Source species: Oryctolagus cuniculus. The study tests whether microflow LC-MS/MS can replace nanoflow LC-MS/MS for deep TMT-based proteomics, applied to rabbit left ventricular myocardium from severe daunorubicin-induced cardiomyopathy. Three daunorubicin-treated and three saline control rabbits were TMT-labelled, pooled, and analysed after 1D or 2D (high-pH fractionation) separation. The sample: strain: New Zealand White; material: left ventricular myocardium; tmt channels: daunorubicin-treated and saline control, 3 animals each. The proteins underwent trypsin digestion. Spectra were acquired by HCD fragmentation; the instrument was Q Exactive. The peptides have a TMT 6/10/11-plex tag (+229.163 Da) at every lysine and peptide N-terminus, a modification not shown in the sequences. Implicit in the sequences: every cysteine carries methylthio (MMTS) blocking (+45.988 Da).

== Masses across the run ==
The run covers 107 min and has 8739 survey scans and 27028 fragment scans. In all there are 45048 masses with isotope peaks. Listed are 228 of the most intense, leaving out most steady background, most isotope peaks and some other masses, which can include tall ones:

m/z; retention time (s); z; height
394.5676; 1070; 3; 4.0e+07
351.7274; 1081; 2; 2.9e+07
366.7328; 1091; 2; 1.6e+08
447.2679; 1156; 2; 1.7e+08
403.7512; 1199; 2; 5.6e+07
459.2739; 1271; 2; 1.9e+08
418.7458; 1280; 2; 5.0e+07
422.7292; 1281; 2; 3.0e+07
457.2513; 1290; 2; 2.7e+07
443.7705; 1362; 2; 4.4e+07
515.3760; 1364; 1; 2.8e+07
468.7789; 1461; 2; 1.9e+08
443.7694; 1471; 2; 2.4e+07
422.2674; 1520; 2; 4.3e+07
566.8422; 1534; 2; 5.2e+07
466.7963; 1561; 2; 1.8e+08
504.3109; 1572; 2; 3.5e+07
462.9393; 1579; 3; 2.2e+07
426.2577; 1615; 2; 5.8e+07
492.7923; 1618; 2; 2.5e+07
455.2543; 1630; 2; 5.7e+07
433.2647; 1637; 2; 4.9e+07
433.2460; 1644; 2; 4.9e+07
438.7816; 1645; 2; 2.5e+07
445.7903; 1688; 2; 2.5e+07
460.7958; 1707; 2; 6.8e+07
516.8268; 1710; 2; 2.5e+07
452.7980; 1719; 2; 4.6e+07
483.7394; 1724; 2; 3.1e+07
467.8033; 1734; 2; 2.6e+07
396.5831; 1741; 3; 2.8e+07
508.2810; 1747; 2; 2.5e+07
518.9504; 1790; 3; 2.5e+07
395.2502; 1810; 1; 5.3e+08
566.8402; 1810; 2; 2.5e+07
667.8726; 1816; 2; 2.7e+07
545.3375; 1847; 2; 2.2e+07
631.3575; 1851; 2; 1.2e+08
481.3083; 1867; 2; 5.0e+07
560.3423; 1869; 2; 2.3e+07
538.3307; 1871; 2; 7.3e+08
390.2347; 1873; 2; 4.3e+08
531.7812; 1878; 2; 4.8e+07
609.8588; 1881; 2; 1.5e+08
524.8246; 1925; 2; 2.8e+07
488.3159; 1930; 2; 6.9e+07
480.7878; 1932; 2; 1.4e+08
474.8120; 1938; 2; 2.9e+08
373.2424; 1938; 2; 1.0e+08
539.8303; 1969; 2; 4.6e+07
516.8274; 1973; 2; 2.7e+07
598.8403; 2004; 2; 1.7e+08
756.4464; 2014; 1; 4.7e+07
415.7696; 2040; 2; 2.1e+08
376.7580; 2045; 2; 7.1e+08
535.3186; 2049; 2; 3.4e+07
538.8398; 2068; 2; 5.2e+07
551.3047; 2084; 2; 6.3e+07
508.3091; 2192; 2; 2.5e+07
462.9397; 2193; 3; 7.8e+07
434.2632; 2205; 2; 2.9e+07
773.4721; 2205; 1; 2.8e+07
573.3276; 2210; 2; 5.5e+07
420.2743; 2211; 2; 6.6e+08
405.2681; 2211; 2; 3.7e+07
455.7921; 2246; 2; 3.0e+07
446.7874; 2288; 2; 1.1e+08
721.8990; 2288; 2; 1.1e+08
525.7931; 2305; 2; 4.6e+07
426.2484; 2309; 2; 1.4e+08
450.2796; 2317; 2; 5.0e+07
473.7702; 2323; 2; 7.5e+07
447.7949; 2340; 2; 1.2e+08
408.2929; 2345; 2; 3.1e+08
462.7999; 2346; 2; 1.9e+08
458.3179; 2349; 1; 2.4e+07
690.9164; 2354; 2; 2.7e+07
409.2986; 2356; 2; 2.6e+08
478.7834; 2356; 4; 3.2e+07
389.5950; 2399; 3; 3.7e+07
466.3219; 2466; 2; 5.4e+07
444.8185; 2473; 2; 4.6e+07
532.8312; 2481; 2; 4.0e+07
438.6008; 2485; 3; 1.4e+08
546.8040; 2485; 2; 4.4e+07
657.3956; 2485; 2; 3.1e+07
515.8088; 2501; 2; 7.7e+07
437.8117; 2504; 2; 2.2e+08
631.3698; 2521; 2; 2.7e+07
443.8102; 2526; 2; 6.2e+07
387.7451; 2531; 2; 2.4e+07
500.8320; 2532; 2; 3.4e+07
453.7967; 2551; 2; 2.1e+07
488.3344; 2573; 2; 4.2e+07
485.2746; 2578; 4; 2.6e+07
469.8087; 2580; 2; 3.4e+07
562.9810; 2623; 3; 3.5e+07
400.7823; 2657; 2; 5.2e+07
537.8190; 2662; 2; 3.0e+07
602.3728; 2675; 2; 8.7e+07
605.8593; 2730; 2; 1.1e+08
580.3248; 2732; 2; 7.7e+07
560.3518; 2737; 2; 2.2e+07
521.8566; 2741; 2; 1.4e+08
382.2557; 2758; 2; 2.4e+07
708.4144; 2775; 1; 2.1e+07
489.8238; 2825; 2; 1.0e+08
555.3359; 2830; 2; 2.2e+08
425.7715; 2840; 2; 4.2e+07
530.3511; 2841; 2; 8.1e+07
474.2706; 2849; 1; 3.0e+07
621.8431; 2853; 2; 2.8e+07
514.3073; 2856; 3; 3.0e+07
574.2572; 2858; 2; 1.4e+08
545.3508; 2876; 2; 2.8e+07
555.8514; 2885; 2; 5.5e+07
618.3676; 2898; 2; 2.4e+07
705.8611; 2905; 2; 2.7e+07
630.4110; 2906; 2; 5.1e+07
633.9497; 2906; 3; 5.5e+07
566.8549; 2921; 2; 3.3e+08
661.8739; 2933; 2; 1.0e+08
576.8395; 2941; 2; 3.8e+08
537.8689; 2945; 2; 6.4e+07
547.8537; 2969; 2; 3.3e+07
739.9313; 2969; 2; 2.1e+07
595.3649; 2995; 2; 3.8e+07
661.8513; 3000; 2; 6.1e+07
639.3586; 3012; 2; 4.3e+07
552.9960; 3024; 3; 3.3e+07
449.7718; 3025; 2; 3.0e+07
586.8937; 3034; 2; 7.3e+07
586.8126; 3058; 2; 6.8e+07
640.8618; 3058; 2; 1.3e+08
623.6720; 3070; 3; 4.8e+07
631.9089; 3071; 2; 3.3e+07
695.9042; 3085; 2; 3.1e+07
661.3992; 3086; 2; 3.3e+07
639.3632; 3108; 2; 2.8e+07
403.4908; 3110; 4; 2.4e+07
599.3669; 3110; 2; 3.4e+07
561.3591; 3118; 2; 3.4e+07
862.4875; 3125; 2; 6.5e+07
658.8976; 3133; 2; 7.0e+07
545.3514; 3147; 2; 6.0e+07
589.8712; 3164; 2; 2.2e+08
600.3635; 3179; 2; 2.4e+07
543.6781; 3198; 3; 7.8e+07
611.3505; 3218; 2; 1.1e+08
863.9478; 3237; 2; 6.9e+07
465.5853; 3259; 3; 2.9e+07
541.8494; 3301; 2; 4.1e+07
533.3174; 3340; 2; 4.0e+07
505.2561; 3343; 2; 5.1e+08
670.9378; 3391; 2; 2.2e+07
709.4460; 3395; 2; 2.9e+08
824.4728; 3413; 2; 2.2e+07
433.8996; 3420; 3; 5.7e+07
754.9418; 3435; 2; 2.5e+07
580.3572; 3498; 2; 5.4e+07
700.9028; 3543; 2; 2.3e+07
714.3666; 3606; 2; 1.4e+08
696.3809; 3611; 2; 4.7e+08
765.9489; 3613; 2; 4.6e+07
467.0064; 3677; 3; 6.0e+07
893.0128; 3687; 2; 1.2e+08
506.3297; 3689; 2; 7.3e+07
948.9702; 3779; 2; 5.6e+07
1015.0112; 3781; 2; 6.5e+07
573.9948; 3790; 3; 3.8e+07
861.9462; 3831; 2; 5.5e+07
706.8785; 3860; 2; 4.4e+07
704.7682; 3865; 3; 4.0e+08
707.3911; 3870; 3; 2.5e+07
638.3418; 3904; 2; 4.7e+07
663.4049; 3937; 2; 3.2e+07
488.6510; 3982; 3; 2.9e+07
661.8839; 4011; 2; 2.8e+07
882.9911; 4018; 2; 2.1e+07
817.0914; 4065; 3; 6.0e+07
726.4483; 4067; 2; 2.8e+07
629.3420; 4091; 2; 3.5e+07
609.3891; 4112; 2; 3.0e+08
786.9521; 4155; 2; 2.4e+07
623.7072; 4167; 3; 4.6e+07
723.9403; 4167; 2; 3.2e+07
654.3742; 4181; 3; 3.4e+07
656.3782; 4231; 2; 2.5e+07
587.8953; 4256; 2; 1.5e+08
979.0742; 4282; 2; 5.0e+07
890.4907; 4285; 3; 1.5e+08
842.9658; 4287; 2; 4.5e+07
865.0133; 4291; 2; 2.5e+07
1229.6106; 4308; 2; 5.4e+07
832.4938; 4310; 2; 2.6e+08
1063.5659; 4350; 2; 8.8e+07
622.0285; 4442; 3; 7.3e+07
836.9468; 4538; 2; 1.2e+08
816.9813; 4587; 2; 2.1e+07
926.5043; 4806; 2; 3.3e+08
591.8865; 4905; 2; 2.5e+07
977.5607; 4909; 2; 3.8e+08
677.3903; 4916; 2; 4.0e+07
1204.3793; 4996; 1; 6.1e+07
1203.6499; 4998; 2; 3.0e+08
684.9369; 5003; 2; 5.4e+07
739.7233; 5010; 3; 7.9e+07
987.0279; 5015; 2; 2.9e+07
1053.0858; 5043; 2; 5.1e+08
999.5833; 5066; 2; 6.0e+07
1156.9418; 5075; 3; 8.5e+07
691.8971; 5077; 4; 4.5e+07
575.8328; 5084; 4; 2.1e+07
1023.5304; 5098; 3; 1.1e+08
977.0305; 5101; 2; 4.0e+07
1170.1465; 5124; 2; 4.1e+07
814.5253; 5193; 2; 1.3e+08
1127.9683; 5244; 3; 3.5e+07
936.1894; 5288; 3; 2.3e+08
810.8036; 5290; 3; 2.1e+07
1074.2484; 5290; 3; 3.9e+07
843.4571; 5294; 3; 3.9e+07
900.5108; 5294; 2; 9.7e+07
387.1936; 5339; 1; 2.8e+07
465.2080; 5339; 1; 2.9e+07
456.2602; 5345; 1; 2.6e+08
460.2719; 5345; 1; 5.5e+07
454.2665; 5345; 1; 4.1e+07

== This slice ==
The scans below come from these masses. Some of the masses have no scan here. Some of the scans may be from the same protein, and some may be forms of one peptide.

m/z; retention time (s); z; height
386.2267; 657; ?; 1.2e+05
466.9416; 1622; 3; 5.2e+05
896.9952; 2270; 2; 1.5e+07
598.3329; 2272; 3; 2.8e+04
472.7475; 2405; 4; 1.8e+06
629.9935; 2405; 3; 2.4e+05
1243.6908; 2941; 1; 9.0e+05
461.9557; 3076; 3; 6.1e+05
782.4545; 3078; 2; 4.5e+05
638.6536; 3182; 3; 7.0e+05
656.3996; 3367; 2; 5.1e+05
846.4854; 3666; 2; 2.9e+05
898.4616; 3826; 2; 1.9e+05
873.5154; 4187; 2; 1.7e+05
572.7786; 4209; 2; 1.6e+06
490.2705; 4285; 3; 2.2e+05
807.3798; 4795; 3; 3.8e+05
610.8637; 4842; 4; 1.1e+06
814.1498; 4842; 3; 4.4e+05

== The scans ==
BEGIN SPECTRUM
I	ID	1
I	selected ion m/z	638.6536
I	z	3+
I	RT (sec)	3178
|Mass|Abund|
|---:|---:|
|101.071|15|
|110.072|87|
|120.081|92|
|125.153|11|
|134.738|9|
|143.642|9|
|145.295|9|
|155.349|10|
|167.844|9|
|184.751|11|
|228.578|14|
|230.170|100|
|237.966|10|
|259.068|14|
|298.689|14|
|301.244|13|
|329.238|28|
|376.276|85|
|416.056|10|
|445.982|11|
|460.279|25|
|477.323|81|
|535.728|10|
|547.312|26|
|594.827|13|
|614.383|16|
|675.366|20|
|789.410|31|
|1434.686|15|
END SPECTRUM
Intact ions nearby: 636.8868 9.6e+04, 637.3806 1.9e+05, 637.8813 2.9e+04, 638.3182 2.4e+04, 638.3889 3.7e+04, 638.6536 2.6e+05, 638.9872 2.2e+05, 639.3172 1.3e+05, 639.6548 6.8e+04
Best match: VMSQNFTNCHTK
Assignment confidence: confident, 99%
Protein: Ras GTPase-activating protein-binding protein 1 (G1TEW3)
Matched peaks: {"Q immonium": 101.071, "H immonium": 110.072, "F immonium": 120.081, "intact tag": 230.170, "y3-H2O²⁺": 298.689, "a1": 301.244, "b1": 329.238, "y1": 376.276, "b2": 460.279, "y2": 477.323, "b3": 547.312, "y3": 614.383, "b4": 675.366, "b5": 789.410}

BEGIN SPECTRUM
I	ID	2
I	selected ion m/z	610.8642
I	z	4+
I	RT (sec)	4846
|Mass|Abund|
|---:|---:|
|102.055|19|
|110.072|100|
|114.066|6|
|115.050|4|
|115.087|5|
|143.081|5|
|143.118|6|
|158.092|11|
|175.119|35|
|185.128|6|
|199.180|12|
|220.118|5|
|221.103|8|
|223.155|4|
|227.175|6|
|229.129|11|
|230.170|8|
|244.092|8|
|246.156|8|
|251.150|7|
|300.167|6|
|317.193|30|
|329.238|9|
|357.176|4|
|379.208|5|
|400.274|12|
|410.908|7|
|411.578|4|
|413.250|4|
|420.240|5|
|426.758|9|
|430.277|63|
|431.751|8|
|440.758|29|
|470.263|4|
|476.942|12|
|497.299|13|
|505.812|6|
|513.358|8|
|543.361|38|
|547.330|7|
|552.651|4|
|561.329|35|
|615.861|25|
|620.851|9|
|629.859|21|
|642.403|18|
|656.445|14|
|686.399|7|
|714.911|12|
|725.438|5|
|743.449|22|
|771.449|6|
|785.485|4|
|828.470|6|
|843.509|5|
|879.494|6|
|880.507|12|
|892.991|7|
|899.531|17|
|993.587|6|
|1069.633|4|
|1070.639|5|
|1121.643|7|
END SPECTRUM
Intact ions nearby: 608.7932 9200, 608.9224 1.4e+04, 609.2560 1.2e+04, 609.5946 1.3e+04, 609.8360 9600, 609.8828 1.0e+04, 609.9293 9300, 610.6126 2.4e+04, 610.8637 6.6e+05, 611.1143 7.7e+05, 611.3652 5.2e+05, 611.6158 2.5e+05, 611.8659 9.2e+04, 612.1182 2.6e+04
Best match: VALETHLQHLGLGGELILAAR
Assignment confidence: confident, 99%
Protein: Atypical kinase COQ8A, mitochondrial (COQ8A, A0A5F9CPJ6)
Matched peaks: {"E immonium": 102.055, "H immonium": 110.072, "int GG": 115.050, "int AA-CO": 115.087, "int AA": 143.081, "y1-NH3": 158.092, "y1": 175.119, "int AL": 185.128, "int LI-CO": 199.180, "int HL-CO": 223.155, "int LI": 227.175, "y2-NH3": 229.129, "intact tag": 230.170, "int GGE": 244.092, "y2": 246.156, "int HL": 251.150, "y3-NH3": 300.167, "y3": 317.193, "b1": 329.238, "int LGGE": 357.176, "int HLQ": 379.208, "b2": 400.274, "y4-NH3": 413.250, "b9³⁺": 420.240, "y4": 430.277, "b6-H2O²⁺": 431.751, "b6²⁺": 440.758, "b11³⁺": 476.942, "b7²⁺": 497.299, "b3": 513.358, "y5": 543.361, "b14³⁺": 552.651, "b8²⁺": 561.329, "b9-H2O²⁺": 620.851, "b9²⁺": 629.859, "b4": 642.403, "y6": 656.445, "b10²⁺": 686.399, "b11²⁺": 714.911, "b5-H2O": 725.438, "b5": 743.449, "b12²⁺": 771.449, "y7": 785.485, "b14²⁺": 828.470, "b6": 880.507, "b15²⁺": 892.991, "y9": 899.531, "b7": 993.587, "y11": 1069.633, "y11 iso1": 1070.639, "b8": 1121.643}

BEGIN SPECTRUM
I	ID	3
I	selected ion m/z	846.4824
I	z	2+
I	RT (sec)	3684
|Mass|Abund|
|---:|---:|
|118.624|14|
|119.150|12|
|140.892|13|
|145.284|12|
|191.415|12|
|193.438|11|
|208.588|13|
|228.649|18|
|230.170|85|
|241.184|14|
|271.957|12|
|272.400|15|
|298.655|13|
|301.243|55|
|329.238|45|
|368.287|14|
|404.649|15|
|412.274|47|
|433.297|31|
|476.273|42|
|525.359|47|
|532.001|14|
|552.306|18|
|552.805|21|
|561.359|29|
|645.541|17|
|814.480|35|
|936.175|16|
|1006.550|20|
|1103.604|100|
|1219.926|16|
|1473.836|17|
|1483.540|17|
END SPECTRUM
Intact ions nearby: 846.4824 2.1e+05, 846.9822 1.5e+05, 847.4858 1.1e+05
Best match: VM[+15.9949]LPPNSFQGK
Assignment confidence: confident, 99%
Protein: 2,4-dienoyl-CoA reductase [(3E)-enoyl-CoA-producing], mitochondrial (DECR1, G1SQS9)
Matched peaks: {"intact tag": 230.170, "a1": 301.243, "b1": 329.238, "b2-CH4SO": 412.274, "y2": 433.297, "b2": 476.273, "b3-CH4SO": 525.359, "y8²⁺": 552.306, "y8²⁺ iso1": 552.805, "y3": 561.359, "precursor-CH4SO²⁺": 814.480, "y7": 1006.550, "y8": 1103.604}

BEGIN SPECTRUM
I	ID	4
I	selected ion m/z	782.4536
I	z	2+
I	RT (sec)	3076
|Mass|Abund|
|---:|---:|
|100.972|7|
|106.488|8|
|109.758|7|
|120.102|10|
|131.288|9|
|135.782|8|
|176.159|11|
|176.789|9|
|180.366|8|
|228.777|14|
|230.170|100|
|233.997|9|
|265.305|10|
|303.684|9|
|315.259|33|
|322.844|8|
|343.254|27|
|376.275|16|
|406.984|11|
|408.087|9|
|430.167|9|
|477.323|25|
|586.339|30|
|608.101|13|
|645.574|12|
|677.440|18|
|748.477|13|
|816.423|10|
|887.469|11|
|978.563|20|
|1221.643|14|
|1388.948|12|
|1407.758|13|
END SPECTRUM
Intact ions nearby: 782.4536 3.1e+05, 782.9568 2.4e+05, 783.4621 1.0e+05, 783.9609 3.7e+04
Best match: IQDTEASLTK
Assignment confidence: confident, 99%
Protein: Titin (Q9N0H3)
Matched peaks: {"intact tag": 230.170, "a1": 315.259, "b1": 343.254, "y1": 376.275, "y2": 477.323, "b3": 586.339, "y4": 677.440, "y5": 748.477, "b5": 816.423, "b6": 887.469, "y7": 978.563, "y9": 1221.643}

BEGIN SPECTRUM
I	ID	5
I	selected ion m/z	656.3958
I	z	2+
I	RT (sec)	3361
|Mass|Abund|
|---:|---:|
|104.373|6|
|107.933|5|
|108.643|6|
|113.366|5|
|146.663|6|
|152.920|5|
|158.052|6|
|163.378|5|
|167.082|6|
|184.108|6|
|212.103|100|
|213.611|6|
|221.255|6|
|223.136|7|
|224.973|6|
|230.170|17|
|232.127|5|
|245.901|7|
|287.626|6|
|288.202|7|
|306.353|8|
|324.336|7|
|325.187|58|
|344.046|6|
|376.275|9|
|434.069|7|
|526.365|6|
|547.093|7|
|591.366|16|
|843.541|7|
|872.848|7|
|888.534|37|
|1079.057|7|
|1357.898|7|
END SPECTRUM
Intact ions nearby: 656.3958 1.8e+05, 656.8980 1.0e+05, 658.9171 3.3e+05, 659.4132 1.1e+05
Best match: no reliable match

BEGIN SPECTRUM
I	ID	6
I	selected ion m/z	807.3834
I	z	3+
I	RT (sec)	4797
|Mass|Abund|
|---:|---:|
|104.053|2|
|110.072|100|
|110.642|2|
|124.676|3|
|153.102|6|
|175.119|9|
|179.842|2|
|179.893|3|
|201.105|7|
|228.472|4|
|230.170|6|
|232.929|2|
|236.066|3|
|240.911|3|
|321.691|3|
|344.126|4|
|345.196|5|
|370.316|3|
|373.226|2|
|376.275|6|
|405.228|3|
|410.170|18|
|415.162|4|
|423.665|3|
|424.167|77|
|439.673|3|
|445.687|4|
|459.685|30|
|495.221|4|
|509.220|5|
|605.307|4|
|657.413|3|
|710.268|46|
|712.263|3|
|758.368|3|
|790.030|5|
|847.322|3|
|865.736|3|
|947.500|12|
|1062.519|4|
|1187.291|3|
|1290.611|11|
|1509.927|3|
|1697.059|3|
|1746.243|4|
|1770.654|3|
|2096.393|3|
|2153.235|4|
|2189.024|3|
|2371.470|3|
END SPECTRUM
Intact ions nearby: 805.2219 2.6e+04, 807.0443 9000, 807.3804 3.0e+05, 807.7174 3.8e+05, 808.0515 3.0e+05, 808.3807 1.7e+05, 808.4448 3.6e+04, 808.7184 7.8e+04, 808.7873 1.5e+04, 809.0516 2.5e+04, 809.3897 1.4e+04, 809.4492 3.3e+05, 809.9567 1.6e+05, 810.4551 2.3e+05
Best match: DCTDHAVLPMDGATLAEVMR
Assignment confidence: confident, 99%
Protein: Clustered mitochondria protein homolog (CLUH, G1T8S4)
Matched peaks: {"M immonium": 104.053, "H immonium": 110.072, "y1": 175.119, "intact tag": 230.170, "int PMD": 344.126, "b1": 345.196, "y3": 405.228, "b5-H2O²⁺": 415.162, "b5²⁺": 424.167, "b6²⁺": 459.685, "b7²⁺": 509.220, "y5": 605.307, "b4": 710.268, "b5": 847.322, "y9": 947.500, "y10": 1062.519, "y12": 1290.611}

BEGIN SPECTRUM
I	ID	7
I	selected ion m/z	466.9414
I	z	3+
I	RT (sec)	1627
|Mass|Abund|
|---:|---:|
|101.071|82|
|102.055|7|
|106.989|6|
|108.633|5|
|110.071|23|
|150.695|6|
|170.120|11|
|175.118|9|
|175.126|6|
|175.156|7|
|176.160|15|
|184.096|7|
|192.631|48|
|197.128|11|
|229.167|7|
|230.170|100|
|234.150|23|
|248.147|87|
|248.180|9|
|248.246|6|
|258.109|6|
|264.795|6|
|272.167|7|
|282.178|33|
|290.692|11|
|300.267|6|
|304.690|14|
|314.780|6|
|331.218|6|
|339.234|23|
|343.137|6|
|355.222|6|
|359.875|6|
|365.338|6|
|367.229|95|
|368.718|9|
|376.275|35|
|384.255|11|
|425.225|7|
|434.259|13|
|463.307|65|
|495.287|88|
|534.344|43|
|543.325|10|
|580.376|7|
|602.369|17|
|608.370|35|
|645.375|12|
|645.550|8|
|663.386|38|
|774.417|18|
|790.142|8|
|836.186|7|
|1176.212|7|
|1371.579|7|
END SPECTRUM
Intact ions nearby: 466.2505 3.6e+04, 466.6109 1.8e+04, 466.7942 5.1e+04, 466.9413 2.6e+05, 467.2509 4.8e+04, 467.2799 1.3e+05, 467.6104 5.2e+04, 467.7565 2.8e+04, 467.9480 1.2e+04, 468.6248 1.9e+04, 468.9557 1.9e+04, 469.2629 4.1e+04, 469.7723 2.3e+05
Best match: HQLQEASK
Assignment confidence: confident, 99%
Protein: Clustered mitochondria protein homolog (CLUH, G1T8S4)
Matched peaks: {"Q immonium": 101.071, "E immonium": 102.055, "H immonium": 110.071, "intact tag": 230.170, "b2²⁺": 248.147, "int QE": 258.109, "b3²⁺": 304.690, "a1": 339.234, "b1": 367.229, "b4²⁺": 368.718, "y1": 376.275, "y2": 463.307, "b2": 495.287, "y3": 534.344, "a3": 580.376, "b3": 608.370, "y4-H2O": 645.375, "y4": 663.386, "y5-NH3": 774.417}

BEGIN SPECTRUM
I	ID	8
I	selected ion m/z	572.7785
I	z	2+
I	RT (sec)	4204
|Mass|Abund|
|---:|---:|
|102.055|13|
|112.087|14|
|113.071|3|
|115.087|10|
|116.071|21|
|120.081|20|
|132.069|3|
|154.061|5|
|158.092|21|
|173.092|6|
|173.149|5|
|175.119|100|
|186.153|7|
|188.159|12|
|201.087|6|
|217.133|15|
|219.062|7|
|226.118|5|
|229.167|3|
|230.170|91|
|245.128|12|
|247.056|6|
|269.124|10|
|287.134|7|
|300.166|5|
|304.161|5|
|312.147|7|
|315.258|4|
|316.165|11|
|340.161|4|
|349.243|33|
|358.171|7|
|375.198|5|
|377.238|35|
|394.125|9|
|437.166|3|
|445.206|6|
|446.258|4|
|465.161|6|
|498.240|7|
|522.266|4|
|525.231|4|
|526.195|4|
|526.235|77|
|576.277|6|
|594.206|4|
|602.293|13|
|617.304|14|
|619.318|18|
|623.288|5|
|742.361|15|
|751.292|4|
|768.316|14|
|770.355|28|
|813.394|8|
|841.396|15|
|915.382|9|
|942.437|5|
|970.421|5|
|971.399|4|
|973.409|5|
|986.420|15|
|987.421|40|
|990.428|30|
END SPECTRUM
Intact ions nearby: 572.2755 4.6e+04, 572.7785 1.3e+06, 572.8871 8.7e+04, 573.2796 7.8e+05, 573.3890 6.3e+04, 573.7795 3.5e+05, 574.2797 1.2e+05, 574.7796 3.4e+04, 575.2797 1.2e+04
Best match: FCPFAER
Assignment confidence: confident, 99%
Protein: Glutathione S-transferase omega (GSTO1, A0A5F9DQL3)
Matched peaks: {"E immonium": 102.055, "R-NH3 immonium": 112.087, "F immonium": 120.081, "y1-NH3": 158.092, "int AE-CO": 173.092, "y1": 175.119, "int AE": 201.087, "int PF-CO": 217.133, "int CP-CO": 219.062, "intact tag": 230.170, "int PF": 245.128, "int CP": 247.056, "y2-NH3": 287.134, "y2": 304.161, "int PFA": 316.165, "a1": 349.243, "y3-NH3": 358.171, "y3": 375.198, "b1": 377.238, "int CPF": 394.125, "int PFAE": 445.206, "int CPFA": 465.161, "a2": 498.240, "y4": 522.266, "b2": 526.235, "y5-NH3": 602.293, "y5": 619.318, "b3": 623.288, "a4": 742.361, "y6-NH3": 751.292, "y6": 768.316, "b4": 770.355, "a5": 813.394, "b5": 841.396}

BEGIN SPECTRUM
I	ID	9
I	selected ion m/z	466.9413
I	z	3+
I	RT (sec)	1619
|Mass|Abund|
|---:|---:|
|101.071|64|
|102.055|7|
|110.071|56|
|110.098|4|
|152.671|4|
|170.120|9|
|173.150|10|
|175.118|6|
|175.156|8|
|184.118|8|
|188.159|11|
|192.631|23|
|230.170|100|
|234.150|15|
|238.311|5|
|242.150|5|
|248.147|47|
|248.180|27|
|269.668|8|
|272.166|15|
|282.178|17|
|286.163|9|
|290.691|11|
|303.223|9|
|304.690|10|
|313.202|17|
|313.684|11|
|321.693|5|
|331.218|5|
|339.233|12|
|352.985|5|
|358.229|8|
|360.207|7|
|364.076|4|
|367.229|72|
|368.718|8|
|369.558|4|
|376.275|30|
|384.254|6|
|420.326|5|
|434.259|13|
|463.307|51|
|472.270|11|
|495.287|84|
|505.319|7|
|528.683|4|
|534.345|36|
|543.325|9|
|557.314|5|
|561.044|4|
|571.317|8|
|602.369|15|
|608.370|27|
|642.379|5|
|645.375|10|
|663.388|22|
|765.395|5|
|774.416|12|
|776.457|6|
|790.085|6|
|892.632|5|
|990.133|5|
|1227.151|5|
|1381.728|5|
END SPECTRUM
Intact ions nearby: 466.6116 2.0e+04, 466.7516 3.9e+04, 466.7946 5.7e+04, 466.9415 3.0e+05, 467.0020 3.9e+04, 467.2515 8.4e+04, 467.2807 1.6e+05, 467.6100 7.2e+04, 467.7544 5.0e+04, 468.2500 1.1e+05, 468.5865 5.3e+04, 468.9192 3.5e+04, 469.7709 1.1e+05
Same precursor as scan 7 and at about the same time. Shared peaks include scan 7's b2²⁺, b3, b3²⁺, b4²⁺, y1, y2, y3 and y4.
Best match: HQLQEASK
Assignment confidence: confident, 99%
Protein: Clustered mitochondria protein homolog (CLUH, G1T8S4)
Matched peaks: {"Q immonium": 101.071, "E immonium": 102.055, "H immonium": 110.071, "b1²⁺": 184.118, "intact tag": 230.170, "int QL": 242.150, "b2²⁺": 248.147, "b3²⁺": 304.690, "a1": 339.233, "b4-NH3²⁺": 360.207, "b1": 367.229, "b4²⁺": 368.718, "y1": 376.275, "y2": 463.307, "b2": 495.287, "y3": 534.345, "b3": 608.370, "y4-H2O": 645.375, "y4": 663.388, "y5-NH3": 774.416}

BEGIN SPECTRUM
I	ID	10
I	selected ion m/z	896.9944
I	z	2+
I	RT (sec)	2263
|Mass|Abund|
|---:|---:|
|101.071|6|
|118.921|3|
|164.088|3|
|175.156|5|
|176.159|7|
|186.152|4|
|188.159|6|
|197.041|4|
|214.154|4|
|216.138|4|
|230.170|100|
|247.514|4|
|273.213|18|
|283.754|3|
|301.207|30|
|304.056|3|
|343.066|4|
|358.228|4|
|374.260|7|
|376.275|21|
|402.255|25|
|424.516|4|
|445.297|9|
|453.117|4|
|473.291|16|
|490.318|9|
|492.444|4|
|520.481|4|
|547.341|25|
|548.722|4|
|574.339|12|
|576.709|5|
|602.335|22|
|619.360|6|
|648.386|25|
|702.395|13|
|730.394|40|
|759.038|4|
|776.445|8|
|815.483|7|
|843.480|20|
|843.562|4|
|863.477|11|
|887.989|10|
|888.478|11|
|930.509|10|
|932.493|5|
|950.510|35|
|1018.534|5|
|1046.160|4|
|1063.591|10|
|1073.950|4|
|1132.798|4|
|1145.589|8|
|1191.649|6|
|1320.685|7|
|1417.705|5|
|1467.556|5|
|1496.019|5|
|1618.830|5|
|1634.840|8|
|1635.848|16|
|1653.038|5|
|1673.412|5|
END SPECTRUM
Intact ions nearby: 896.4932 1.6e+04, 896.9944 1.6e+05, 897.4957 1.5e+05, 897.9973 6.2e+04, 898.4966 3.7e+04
Best match: ATAEQISSQTGNK
Assignment confidence: confident, 99%
Protein: 2,4-dienoyl-CoA reductase [(3E)-enoyl-CoA-producing], mitochondrial (DECR1, G1SQS9)
Matched peaks: {"Q immonium": 101.071, "intact tag": 230.170, "a1": 273.213, "b1": 301.207, "a2": 374.260, "y1": 376.275, "b2": 402.255, "a3": 445.297, "b3": 473.291, "y2": 490.318, "y3": 547.341, "a4": 574.339, "b4": 602.335, "y4": 648.386, "a5": 702.395, "b5": 730.394, "y5": 776.445, "a6": 815.483, "b6": 843.480, "y6": 863.477, "precursor-H2O²⁺": 887.989, "precursor-NH3²⁺": 888.478, "b7": 930.509, "y7-H2O": 932.493, "y7": 950.510, "y8": 1063.591, "b9": 1145.589, "y9": 1191.649, "y10": 1320.685, "b12": 1417.705}

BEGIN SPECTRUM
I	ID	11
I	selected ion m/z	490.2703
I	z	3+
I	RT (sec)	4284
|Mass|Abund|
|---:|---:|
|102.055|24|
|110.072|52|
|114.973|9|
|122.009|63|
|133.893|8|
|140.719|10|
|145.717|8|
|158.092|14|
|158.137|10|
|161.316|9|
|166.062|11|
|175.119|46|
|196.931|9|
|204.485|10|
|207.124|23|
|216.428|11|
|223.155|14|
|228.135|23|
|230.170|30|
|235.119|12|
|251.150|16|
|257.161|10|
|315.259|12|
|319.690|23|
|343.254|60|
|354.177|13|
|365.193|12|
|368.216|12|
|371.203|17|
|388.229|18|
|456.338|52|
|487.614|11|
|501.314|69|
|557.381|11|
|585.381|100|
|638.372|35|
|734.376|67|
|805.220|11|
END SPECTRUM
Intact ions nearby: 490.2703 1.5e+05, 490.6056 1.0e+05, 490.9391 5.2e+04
Best match: LLECPHLNVR
Assignment confidence: confident, 99%
Protein: Importin 4 (IPO4, G1SIJ8)
Matched peaks: {"E immonium": 102.055, "H immonium": 110.072, "y1-NH3": 158.092, "y1": 175.119, "int PH-CO": 207.124, "int HL-CO": 223.155, "int LN": 228.135, "intact tag": 230.170, "int PH": 235.119, "int HL": 251.150, "y2-NH3": 257.161, "a1": 315.259, "y5²⁺": 319.690, "b1": 343.254, "int HLN": 365.193, "y6²⁺": 368.216, "y3-NH3": 371.203, "y3": 388.229, "b2": 456.338, "y4": 501.314, "a3": 557.381, "b3": 585.381, "y5": 638.372, "b4": 734.376}

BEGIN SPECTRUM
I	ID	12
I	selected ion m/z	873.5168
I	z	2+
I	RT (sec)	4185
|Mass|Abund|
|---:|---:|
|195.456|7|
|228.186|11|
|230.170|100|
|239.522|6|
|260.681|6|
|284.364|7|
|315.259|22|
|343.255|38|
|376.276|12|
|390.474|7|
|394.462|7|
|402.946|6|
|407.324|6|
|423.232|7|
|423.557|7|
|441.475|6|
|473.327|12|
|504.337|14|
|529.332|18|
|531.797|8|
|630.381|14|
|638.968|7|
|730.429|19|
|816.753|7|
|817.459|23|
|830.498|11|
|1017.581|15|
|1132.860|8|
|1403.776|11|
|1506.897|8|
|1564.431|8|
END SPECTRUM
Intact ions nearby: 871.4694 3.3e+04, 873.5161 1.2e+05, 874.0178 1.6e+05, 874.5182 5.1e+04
Best match: IWTVTVSPEQK
Assignment confidence: confident, 99%
Protein: (Lyso)-N-acylphosphatidylethanolamine lipase (ABHD4, G1T725)
Matched peaks: {"intact tag": 230.170, "a1": 315.259, "b1": 343.255, "y1": 376.276, "y2": 504.337, "b2": 529.332, "b3": 630.381, "y4": 730.429, "y5": 817.459, "b5": 830.498, "y7": 1017.581, "y10": 1403.776}

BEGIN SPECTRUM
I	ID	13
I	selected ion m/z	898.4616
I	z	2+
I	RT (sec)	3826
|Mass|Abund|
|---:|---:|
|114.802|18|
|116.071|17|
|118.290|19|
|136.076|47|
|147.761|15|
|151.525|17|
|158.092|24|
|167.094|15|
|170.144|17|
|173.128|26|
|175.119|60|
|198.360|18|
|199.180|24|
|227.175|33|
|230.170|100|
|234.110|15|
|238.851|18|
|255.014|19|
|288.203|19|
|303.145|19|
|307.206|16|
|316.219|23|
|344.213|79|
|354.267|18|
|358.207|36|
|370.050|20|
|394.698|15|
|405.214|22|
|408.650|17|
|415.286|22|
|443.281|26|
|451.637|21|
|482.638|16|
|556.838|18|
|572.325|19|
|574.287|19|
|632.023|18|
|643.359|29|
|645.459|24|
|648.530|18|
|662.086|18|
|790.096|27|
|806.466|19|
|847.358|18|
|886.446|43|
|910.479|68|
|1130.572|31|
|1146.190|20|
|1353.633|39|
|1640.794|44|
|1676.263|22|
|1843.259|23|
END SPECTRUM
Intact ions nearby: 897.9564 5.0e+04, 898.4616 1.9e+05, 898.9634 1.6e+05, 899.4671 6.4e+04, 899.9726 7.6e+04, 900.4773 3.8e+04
Best match: NVEAQDMLYQSLR
Assignment confidence: confident, 99%
Protein: AP complex subunit beta (AP1B1, G1SXB8)
Matched peaks: {"Y immonium": 136.076, "y1-NH3": 158.092, "y1": 175.119, "intact tag": 230.170, "y2": 288.203, "a1": 316.219, "b1": 344.213, "y3-NH3": 358.207, "int LYQ": 405.214, "a2": 415.286, "b2": 443.281, "b3": 572.325, "b4": 643.359, "b6": 886.446, "y7": 910.479, "b8": 1130.572, "y11": 1353.633}

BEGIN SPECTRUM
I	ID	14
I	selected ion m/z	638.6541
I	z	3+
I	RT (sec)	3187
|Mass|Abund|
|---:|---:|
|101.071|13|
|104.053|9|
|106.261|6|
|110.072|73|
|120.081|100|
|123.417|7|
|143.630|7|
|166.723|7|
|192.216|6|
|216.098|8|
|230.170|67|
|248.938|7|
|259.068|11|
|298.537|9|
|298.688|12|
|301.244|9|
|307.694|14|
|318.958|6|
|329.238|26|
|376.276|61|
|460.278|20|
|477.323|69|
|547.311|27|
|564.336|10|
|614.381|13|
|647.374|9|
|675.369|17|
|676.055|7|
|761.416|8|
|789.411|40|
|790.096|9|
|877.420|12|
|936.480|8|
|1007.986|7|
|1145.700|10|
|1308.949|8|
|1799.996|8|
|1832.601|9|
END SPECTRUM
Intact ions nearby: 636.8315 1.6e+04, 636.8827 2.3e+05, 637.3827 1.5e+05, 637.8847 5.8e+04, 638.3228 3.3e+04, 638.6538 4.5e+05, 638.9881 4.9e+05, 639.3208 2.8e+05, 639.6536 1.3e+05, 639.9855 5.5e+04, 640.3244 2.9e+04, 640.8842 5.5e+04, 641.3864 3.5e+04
The same precursor as scan 1 and at about the same time. Shared peaks include that scan's b1, b2, b3, b4, b5, y1, y2 and y3.
Best match: VMSQNFTNCHTK
Assignment confidence: confident, 99%
Protein: Ras GTPase-activating protein-binding protein 1 (G1TEW3)
Matched peaks: {"Q immonium": 101.071, "M immonium": 104.053, "H immonium": 110.072, "F immonium": 120.081, "int SQ": 216.098, "intact tag": 230.170, "y3-H2O²⁺": 298.688, "a1": 301.244, "y3²⁺": 307.694, "b1": 329.238, "y1": 376.276, "b2": 460.278, "y2": 477.323, "b3": 547.311, "y3": 614.381, "a4": 647.374, "b4": 675.369, "a5": 761.416, "b5": 789.411, "y5": 877.420, "b6": 936.480}

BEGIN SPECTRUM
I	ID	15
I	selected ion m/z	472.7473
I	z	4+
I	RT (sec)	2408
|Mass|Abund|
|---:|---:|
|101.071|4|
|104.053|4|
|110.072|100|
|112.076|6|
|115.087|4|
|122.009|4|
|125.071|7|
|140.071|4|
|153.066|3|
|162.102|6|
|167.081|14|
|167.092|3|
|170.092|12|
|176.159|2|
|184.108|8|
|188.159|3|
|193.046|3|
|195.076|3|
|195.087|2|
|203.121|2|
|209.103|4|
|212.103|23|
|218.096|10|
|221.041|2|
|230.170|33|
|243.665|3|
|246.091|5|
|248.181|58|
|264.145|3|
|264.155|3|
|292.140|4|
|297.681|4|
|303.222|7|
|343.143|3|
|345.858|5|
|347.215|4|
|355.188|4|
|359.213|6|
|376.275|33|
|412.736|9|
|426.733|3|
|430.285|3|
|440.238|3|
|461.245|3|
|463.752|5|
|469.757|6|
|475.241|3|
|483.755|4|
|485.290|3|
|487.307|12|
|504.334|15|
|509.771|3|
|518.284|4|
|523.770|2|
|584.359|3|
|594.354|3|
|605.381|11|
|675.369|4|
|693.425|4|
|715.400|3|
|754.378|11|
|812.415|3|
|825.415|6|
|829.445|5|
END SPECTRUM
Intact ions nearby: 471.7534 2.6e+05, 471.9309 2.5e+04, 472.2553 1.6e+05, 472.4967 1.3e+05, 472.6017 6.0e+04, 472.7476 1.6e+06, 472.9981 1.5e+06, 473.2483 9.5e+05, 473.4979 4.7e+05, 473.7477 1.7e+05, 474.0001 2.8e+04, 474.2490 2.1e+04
Best match: PNMVTPGHACTQK
Assignment confidence: probable, 85%
Protein: Fructose-bisphosphate aldolase A (ALDOA, P00883)
Matched peaks: {"Q immonium": 101.071, "M immonium": 104.053, "H immonium": 110.072, "intact tag": 230.170, "int PGH": 292.140, "y1": 376.275, "y2-NH3": 487.307, "y2": 504.334, "b8-NH3²⁺": 523.770, "y3": 605.381, "y4": 754.378, "y5": 825.415}

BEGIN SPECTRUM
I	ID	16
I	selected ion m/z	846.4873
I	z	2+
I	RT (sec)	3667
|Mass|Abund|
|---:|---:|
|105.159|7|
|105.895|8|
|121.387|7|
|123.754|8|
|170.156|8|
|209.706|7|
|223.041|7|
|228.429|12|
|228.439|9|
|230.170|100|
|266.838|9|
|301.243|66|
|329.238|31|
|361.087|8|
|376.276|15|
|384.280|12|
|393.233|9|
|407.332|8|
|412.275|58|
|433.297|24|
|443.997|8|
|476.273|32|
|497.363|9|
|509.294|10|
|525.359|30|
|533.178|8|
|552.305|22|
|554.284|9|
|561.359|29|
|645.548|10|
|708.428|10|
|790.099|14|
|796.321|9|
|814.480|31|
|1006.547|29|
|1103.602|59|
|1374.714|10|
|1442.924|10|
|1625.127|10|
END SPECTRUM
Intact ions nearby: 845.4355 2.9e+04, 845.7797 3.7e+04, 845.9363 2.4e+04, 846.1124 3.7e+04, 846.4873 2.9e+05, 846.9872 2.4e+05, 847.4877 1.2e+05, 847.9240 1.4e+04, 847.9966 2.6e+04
Same precursor as scan 3 and at about the same time. The peaks in common include scan 3's b1, b2, y2, y3, y7, y8 and y8²⁺.
Best match: VM[+15.9949]LPPNSFQGK
Assignment confidence: probable, 90%
Protein: 2,4-dienoyl-CoA reductase [(3E)-enoyl-CoA-producing], mitochondrial (DECR1, G1SQS9)
Matched peaks: {"intact tag": 230.170, "a1": 301.243, "b1": 329.238, "y1": 376.276, "b2-CH4SO": 412.275, "y2": 433.297, "b2": 476.273, "b3-CH4SO": 525.359, "y8²⁺": 552.305, "y3": 561.359, "y4": 708.428, "precursor-CH4SO²⁺": 814.480, "y7": 1006.547, "y8": 1103.602}

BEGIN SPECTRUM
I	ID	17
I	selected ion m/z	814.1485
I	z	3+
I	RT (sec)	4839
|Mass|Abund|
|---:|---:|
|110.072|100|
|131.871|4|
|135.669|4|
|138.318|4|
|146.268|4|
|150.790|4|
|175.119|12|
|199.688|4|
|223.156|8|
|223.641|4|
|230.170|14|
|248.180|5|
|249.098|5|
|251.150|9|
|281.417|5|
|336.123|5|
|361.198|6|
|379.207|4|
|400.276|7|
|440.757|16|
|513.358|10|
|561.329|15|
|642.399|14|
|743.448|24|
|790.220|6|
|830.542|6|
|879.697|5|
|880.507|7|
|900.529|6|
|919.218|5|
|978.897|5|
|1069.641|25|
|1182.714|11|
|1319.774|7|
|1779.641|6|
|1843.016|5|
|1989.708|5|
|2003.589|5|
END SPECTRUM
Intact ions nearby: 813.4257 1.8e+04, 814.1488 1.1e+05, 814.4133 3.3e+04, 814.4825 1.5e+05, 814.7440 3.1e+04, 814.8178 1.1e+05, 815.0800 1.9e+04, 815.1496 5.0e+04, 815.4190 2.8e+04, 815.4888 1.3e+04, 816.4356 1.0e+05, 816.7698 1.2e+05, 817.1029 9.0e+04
The same neutral mass as scan 2, at another charge and at about the same time. Shared peaks include scan 2's b3, b4, b5, b6, b6²⁺, b8²⁺, y1 and y11.
Best match: VALETHLQHLGLGGELILAAR
Assignment confidence: probable, 90%
Protein: Atypical kinase COQ8A, mitochondrial (COQ8A, A0A5F9CPJ6)
Matched peaks: {"H immonium": 110.072, "y1": 175.119, "int HL-CO": 223.156, "intact tag": 230.170, "int HL": 251.150, "int HLQ": 379.207, "b2": 400.276, "b6²⁺": 440.757, "b3": 513.358, "b8²⁺": 561.329, "b4": 642.399, "b5": 743.448, "b6": 880.507, "y11": 1069.641, "y12": 1182.714, "y13": 1319.774}

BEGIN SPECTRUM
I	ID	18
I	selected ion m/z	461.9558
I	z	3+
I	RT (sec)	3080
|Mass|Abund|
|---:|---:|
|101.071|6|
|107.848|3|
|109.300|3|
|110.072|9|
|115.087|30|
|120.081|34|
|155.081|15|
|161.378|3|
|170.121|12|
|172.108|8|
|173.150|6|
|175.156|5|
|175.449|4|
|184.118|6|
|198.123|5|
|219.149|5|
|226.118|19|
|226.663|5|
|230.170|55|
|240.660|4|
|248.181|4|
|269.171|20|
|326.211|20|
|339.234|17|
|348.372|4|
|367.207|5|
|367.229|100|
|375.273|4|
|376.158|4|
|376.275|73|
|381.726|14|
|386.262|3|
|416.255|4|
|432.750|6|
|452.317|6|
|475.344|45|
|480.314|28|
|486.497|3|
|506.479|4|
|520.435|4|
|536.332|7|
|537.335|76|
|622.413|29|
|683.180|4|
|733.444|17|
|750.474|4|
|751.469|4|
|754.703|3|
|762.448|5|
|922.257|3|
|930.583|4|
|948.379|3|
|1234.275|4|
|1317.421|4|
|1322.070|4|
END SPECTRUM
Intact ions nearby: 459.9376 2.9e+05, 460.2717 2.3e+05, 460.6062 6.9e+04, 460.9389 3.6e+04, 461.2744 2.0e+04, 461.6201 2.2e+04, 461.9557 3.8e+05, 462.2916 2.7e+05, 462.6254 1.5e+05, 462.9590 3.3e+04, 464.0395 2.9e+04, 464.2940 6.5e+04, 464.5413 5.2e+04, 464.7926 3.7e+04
Best match: HLGPQFVK
Assignment confidence: confident, 99%
Protein: 5', 3'-nucleotidase, cytosolic (NT5C, G1TYF3)
Matched peaks: {"Q immonium": 101.071, "H immonium": 110.072, "F immonium": 120.081, "int GP": 155.081, "b1²⁺": 184.118, "int PQ-CO": 198.123, "int PQ": 226.118, "intact tag": 230.170, "b2²⁺": 240.660, "b3²⁺": 269.171, "a1": 339.234, "b1": 367.229, "y1": 376.275, "b5²⁺": 381.726, "a2": 452.317, "y2": 475.344, "b2": 480.314, "b3": 537.335, "y3": 622.413, "y4-NH3": 733.444, "y4": 750.474, "b5": 762.448}

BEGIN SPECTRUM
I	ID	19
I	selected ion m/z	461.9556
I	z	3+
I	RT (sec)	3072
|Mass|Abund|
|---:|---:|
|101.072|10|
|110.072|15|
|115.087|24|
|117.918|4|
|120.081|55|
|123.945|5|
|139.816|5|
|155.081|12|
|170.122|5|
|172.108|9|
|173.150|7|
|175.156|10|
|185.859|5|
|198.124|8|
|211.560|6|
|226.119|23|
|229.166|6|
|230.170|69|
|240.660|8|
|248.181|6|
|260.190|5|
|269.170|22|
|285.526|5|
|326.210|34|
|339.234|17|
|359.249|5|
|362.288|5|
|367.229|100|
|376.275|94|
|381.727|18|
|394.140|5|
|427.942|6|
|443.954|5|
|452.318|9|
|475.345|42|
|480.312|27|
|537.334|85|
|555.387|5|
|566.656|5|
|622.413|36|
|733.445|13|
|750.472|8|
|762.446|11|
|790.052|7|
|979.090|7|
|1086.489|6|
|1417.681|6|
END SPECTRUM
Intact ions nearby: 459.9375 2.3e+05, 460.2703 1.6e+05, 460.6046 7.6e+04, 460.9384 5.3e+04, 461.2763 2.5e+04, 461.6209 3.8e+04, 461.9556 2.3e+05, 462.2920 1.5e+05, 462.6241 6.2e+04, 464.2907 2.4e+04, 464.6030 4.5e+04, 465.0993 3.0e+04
The same precursor as scan 18 and at about the same time. Shared peaks include scan 18's b3, b3²⁺, b5, b5²⁺, y1, y2, y3 and y4.
Best match: HLGPQFVK
Assignment confidence: confident, 99%
Protein: 5', 3'-nucleotidase, cytosolic (NT5C, G1TYF3)
Matched peaks: {"Q immonium": 101.072, "H immonium": 110.072, "F immonium": 120.081, "int GP": 155.081, "int PQ-CO": 198.124, "int PQ": 226.119, "intact tag": 230.170, "b2²⁺": 240.660, "b3²⁺": 269.170, "a1": 339.234, "y1-NH3": 359.249, "b1": 367.229, "y1": 376.275, "b5²⁺": 381.727, "a2": 452.318, "y2": 475.345, "b2": 480.312, "b3": 537.334, "y3": 622.413, "y4-NH3": 733.445, "y4": 750.472, "b5": 762.446}

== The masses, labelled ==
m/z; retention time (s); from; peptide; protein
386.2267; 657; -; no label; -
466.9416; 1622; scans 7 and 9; HQLQEASK; CLUH
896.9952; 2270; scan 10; ATAEQISSQTGNK; DECR1
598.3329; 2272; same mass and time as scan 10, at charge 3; ATAEQISSQTGNK; DECR1
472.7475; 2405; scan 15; PNMVTPGHACTQK; ALDOA
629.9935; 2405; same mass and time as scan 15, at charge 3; PNMVTPGHACTQK; ALDOA
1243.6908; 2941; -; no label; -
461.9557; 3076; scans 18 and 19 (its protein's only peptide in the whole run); HLGPQFVK; NT5C (rests on one peptide)
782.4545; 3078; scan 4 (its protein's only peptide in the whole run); IQDTEASLTK; Titin (Q9N0H3) (rests on one peptide)
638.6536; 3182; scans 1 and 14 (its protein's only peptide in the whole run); VMSQNFTNCHTK; Ras GTPase-activating protein-binding protein 1 (G1TEW3) (rests on one peptide)
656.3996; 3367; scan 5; no label; -
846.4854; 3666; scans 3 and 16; VM[+15.9949]LPPNSFQGK; DECR1
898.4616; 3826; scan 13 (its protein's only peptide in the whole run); NVEAQDMLYQSLR; AP1B1 (rests on one peptide)
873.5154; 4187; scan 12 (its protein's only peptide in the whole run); IWTVTVSPEQK; ABHD4 (rests on one peptide)
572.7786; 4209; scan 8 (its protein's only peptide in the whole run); FCPFAER; GSTO1 (rests on one peptide)
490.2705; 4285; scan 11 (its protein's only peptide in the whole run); LLECPHLNVR; IPO4 (rests on one peptide)
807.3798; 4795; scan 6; DCTDHAVLPMDGATLAEVMR; CLUH
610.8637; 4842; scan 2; VALETHLQHLGLGGELILAAR; COQ8A
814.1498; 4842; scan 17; VALETHLQHLGLGGELILAAR; COQ8A

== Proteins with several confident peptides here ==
- Scans 3, 10 and 16: 2 peptides of 2,4-dienoyl-CoA reductase [(3E)-enoyl-CoA-producing], mitochondrial (DECR1, G1SQS9). These scans cover residues 50-60 and 98-110 of its 335 residues.
- Scans 6, 7 and 9: 2 peptides of Clustered mitochondria protein homolog (CLUH, G1T8S4). These scans cover residues 797-816 and 1300-1307 of its 1346 residues.